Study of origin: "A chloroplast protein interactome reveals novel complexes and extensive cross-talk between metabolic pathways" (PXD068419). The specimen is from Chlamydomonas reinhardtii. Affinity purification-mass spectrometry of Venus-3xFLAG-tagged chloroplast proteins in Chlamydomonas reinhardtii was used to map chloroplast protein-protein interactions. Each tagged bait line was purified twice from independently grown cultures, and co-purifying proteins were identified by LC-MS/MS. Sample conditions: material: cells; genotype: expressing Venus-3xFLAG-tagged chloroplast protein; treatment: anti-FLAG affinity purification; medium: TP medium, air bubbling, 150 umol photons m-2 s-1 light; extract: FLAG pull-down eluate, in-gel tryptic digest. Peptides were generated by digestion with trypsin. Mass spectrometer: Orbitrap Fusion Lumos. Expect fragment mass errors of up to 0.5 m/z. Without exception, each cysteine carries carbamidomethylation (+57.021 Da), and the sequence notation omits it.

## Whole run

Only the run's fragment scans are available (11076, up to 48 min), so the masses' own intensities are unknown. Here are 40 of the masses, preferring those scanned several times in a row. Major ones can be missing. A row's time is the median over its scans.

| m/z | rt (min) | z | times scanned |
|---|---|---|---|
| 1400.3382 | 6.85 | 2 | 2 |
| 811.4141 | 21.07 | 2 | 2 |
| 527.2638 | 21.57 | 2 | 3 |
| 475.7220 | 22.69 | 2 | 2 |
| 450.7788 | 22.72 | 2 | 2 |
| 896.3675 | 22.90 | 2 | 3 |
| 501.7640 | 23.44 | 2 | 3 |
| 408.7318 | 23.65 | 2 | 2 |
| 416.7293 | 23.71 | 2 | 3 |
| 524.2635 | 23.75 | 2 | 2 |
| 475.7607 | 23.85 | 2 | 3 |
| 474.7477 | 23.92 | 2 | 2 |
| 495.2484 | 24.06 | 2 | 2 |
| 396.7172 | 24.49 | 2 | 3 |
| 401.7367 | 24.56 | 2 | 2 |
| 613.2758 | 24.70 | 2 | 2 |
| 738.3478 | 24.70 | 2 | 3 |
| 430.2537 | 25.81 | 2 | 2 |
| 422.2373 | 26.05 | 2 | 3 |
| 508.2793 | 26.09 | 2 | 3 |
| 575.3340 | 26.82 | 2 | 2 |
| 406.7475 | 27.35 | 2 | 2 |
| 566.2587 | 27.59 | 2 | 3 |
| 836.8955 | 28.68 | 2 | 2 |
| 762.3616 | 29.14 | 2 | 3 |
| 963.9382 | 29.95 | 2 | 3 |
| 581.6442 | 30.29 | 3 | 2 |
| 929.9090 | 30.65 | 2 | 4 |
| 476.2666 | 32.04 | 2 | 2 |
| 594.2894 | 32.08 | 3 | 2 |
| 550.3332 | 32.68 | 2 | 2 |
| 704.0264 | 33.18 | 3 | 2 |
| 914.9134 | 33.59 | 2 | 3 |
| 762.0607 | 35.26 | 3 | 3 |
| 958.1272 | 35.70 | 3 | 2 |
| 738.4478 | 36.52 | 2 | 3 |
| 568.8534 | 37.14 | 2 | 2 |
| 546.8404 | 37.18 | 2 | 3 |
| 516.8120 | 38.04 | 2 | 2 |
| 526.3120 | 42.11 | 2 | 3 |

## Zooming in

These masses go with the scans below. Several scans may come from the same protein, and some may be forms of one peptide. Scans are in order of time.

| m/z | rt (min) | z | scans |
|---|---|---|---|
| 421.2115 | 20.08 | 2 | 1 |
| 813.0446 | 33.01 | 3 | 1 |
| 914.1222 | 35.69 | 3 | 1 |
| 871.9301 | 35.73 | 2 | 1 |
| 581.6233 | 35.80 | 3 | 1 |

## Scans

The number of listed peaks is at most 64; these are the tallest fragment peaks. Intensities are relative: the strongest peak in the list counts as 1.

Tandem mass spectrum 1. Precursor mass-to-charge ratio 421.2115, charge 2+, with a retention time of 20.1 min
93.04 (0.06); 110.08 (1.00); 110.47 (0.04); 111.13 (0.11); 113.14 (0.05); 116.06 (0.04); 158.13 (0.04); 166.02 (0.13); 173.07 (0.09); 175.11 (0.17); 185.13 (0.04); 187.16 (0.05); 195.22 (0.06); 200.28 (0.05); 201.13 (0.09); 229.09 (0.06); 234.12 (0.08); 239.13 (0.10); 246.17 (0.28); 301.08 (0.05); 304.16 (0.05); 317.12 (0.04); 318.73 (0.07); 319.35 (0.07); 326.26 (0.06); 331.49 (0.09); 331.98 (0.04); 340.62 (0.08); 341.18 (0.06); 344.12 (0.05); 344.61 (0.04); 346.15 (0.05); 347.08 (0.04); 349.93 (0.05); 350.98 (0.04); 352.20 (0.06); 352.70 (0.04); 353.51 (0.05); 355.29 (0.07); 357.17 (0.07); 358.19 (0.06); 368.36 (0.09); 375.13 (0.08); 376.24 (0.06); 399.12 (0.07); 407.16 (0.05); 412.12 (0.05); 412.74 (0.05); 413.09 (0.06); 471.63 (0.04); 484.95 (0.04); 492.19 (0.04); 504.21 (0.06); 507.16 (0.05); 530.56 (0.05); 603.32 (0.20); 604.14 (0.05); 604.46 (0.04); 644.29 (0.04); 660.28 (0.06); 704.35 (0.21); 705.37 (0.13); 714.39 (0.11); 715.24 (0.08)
Call: HTVEEAR
ID confidence: 0.99
Source protein: 30S ribosomal protein 3, chloroplastic (CHLRE_02g083950v5, A8I8A3)
Fragment ions:
m/z 175.11: y1
m/z 246.17: y2
m/z 375.13: y3
m/z 504.21: y4
m/z 603.32: y5
m/z 704.35: y6
m/z 239.13: b2
m/z 158.13: y1-NH3
m/z 229.09: y2-NH3
m/z 357.17: y3-H2O
m/z 604.14: y5 13C

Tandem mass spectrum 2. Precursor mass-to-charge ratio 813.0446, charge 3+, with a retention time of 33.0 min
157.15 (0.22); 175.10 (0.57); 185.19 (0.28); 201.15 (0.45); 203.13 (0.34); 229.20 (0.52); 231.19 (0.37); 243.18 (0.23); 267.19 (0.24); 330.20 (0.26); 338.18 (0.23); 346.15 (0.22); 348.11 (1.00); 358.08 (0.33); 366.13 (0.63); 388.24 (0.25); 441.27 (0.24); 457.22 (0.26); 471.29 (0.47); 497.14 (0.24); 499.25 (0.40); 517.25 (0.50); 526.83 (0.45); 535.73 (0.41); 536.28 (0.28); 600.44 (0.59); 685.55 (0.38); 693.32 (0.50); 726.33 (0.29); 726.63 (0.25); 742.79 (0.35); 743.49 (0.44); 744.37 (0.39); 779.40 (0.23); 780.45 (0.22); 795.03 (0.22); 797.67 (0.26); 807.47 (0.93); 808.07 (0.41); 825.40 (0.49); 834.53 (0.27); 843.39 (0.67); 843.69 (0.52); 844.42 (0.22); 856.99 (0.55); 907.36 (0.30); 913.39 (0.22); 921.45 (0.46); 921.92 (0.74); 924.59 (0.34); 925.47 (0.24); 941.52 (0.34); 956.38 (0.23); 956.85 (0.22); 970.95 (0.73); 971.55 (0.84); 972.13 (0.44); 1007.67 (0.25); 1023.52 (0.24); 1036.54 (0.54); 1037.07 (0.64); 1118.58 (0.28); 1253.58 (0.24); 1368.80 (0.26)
Call: DSYMVEVEVAEDEPEDVAVRR
ID confidence: 0.99
Source protein: Uncharacterized protein (CHLRE_01g017300v5, A8HPN4)
Fragment ions:
m/z 175.10: y1
m/z 600.44: y5
m/z 941.52: y8
m/z 471.29: y8(2+)
m/z 535.73: y9(2+)
m/z 693.32: y12(2+)
m/z 742.79: y13(2+)
m/z 856.99: y15(2+)
m/z 921.92: y16(2+)
m/z 970.95: y17(2+)
m/z 1036.54: y18(2+)
m/z 203.13: b2
m/z 366.13: b3
m/z 497.14: b4
m/z 797.67: b14(2+)
m/z 157.15: y1-H2O
m/z 185.19: b2-H2O
m/z 348.11: b3-H2O
m/z 338.18: a3

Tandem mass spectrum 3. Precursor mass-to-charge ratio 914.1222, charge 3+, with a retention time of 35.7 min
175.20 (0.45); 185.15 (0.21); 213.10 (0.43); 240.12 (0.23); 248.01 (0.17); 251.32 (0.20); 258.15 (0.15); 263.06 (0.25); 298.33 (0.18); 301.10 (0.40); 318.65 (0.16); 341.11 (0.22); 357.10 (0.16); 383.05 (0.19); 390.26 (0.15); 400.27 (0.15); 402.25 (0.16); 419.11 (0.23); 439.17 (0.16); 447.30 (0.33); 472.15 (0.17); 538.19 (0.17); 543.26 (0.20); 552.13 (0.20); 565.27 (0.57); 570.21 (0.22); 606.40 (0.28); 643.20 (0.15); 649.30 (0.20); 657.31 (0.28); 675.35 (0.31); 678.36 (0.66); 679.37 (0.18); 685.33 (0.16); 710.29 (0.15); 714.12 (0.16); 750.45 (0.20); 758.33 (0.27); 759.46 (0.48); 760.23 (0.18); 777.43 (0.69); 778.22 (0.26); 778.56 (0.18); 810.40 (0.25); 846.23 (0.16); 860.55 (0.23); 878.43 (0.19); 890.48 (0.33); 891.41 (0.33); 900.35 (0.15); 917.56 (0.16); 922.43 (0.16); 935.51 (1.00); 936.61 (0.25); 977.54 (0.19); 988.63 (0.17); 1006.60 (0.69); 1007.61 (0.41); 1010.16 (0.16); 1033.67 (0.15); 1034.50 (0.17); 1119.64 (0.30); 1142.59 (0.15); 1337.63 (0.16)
Call: GLSTASAPDLTDTDFELAGTVLTTSTR
ID confidence: 0.90
Source protein: Pherophorin domain-containing protein (CHLRE_10g452250v5, A8I011)
Fragment ions:
m/z 175.20: y1
m/z 565.27: y5
m/z 678.36: y6
m/z 777.43: y7
m/z 878.43: y8
m/z 935.51: y9
m/z 1006.60: y10
m/z 1119.64: y11
m/z 258.15: b3
m/z 685.33: b8
m/z 759.46: y7-H2O
m/z 860.55: y8-H2O
m/z 917.56: y9-H2O
m/z 988.63: y10-H2O
m/z 240.12: b3-H2O
m/z 341.11: b4-H2O
m/z 570.21: b7-H2O
m/z 402.25: a5
m/z 657.31: a8
m/z 679.37: y6 13C
m/z 936.61: y9 13C
m/z 1007.61: y10 13C

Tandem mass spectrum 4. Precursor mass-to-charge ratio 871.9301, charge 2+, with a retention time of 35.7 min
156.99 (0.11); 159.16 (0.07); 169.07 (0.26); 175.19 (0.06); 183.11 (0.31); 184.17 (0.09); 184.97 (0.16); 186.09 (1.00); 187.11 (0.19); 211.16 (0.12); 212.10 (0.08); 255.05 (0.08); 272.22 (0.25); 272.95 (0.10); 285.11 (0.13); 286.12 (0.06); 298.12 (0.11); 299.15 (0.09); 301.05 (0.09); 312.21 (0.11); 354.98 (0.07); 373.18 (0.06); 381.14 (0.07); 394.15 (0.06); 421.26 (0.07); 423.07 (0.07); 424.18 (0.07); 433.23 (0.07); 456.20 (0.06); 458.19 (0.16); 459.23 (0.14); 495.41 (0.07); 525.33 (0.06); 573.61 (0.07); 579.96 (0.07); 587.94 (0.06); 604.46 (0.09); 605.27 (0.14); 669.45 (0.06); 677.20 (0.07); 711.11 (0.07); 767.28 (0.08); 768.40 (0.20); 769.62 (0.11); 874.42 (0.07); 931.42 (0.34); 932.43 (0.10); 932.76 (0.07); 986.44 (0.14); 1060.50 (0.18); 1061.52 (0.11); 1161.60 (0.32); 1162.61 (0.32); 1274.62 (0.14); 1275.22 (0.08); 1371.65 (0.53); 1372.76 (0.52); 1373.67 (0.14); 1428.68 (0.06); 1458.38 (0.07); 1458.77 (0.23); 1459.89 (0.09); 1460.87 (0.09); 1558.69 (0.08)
Call: GQVSPLTEYYFWPR
ID confidence: 0.99
Source protein: 30S ribosomal protein 3, chloroplastic (CHLRE_02g083950v5, A8I8A3)
Fragment ions:
m/z 175.19: y1
m/z 272.22: y2
m/z 458.19: y3
m/z 605.27: y4
m/z 768.40: y5
m/z 931.42: y6
m/z 1060.50: y7
m/z 1161.60: y8
m/z 1274.62: y9
m/z 1371.65: y10
m/z 1458.77: y11
m/z 186.09: b2
m/z 285.11: b3
m/z 169.07: b2-NH3
m/z 159.16: W immonium
m/z 932.43: y6 13C
m/z 1061.52: y7 13C
m/z 1372.76: y10 13C
m/z 1459.89: y11 13C

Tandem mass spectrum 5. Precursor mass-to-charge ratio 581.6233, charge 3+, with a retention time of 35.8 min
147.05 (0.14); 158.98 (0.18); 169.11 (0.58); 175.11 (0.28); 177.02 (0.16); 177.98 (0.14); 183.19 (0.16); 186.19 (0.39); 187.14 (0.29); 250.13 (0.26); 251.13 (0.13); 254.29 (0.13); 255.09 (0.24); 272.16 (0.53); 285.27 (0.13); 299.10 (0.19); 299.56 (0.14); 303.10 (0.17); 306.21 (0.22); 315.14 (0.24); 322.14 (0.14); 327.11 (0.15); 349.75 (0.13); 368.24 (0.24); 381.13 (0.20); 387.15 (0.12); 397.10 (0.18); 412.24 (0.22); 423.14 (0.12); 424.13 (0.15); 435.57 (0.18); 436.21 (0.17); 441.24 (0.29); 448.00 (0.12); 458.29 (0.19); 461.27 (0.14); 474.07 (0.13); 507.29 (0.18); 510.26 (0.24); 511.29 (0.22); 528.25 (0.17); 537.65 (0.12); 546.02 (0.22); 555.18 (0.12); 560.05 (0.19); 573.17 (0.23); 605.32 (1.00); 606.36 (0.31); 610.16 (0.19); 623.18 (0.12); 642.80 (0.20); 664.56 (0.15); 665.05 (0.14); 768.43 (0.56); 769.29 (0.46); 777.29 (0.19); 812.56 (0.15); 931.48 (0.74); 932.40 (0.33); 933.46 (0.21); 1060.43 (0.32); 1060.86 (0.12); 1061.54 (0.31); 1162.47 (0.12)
Same neutral mass as scan 4, in a different charge state and at about the same time. Recurring here: scan 4's b3, y1, y2, y3, y4, y5, y6 and y7.
Call: GQVSPLTEYYFWPR
ID confidence: 0.99
Source protein: 30S ribosomal protein 3, chloroplastic (CHLRE_02g083950v5, A8I8A3)
Fragment ions:
m/z 175.11: y1
m/z 272.16: y2
m/z 458.29: y3
m/z 605.32: y4
m/z 768.43: y5
m/z 931.48: y6
m/z 1060.43: y7
m/z 186.19: b2
m/z 285.27: b3
m/z 812.56: b8
m/z 169.11: b2-NH3
m/z 441.24: y3-NH3 or a5
m/z 158.98: W immonium
m/z 606.36: y4 13C
m/z 932.40: y6 13C

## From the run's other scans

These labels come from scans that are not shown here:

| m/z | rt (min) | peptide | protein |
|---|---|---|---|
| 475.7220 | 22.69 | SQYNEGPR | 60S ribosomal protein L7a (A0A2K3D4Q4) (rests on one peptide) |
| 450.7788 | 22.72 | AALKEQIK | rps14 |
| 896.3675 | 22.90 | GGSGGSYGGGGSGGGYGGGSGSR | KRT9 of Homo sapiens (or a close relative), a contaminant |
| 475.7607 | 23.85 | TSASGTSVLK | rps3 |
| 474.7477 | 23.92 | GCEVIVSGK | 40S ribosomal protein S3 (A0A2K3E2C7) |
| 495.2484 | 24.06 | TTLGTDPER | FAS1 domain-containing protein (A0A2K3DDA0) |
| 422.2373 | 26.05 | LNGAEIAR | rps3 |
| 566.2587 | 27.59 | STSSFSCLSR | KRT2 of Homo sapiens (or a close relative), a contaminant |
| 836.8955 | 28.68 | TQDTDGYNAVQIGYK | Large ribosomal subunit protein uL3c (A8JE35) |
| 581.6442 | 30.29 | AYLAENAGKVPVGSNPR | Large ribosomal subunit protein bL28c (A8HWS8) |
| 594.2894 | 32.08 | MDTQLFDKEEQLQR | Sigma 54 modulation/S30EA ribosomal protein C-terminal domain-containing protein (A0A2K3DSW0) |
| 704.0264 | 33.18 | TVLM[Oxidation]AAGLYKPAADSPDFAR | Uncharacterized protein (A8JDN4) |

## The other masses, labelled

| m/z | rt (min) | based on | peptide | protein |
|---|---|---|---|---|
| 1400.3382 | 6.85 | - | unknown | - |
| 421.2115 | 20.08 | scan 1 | HTVEEAR | 30S ribosomal protein 3, chloroplastic (A8I8A3) |
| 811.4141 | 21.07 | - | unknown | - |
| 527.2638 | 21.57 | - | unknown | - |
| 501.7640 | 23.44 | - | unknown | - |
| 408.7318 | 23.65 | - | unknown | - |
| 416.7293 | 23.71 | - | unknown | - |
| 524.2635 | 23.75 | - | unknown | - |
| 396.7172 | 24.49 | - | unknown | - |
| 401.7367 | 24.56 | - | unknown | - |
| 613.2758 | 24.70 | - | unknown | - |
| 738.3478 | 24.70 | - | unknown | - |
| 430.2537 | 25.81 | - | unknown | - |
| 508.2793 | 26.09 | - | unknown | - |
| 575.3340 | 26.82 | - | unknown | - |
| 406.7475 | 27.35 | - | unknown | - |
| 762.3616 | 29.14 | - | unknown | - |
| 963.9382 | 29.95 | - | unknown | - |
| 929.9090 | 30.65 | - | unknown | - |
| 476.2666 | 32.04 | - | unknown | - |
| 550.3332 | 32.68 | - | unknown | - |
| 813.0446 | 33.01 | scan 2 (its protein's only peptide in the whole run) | DSYMVEVEVAEDEPEDVAVRR | Uncharacterized protein (A8HPN4) (rests on one peptide) |
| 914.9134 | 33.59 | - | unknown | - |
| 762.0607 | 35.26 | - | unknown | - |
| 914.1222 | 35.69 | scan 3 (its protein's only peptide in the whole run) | GLSTASAPDLTDTDFELAGTVLTTSTR | Pherophorin domain-containing protein (A8I011) (rests on one peptide) |
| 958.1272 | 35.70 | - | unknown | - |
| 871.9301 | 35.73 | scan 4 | GQVSPLTEYYFWPR | 30S ribosomal protein 3, chloroplastic (A8I8A3) |
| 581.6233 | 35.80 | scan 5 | GQVSPLTEYYFWPR | 30S ribosomal protein 3, chloroplastic (A8I8A3) |
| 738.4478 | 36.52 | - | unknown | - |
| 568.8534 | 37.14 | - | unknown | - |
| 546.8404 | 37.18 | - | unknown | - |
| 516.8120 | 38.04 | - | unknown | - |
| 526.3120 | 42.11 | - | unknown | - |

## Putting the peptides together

- Scans 1, 4 and 5: 2 peptides of 30S ribosomal protein 3, chloroplastic (CHLRE_02g083950v5, A8I8A3). These scans cover residues 225-238 and 281-287 of its 298 residues.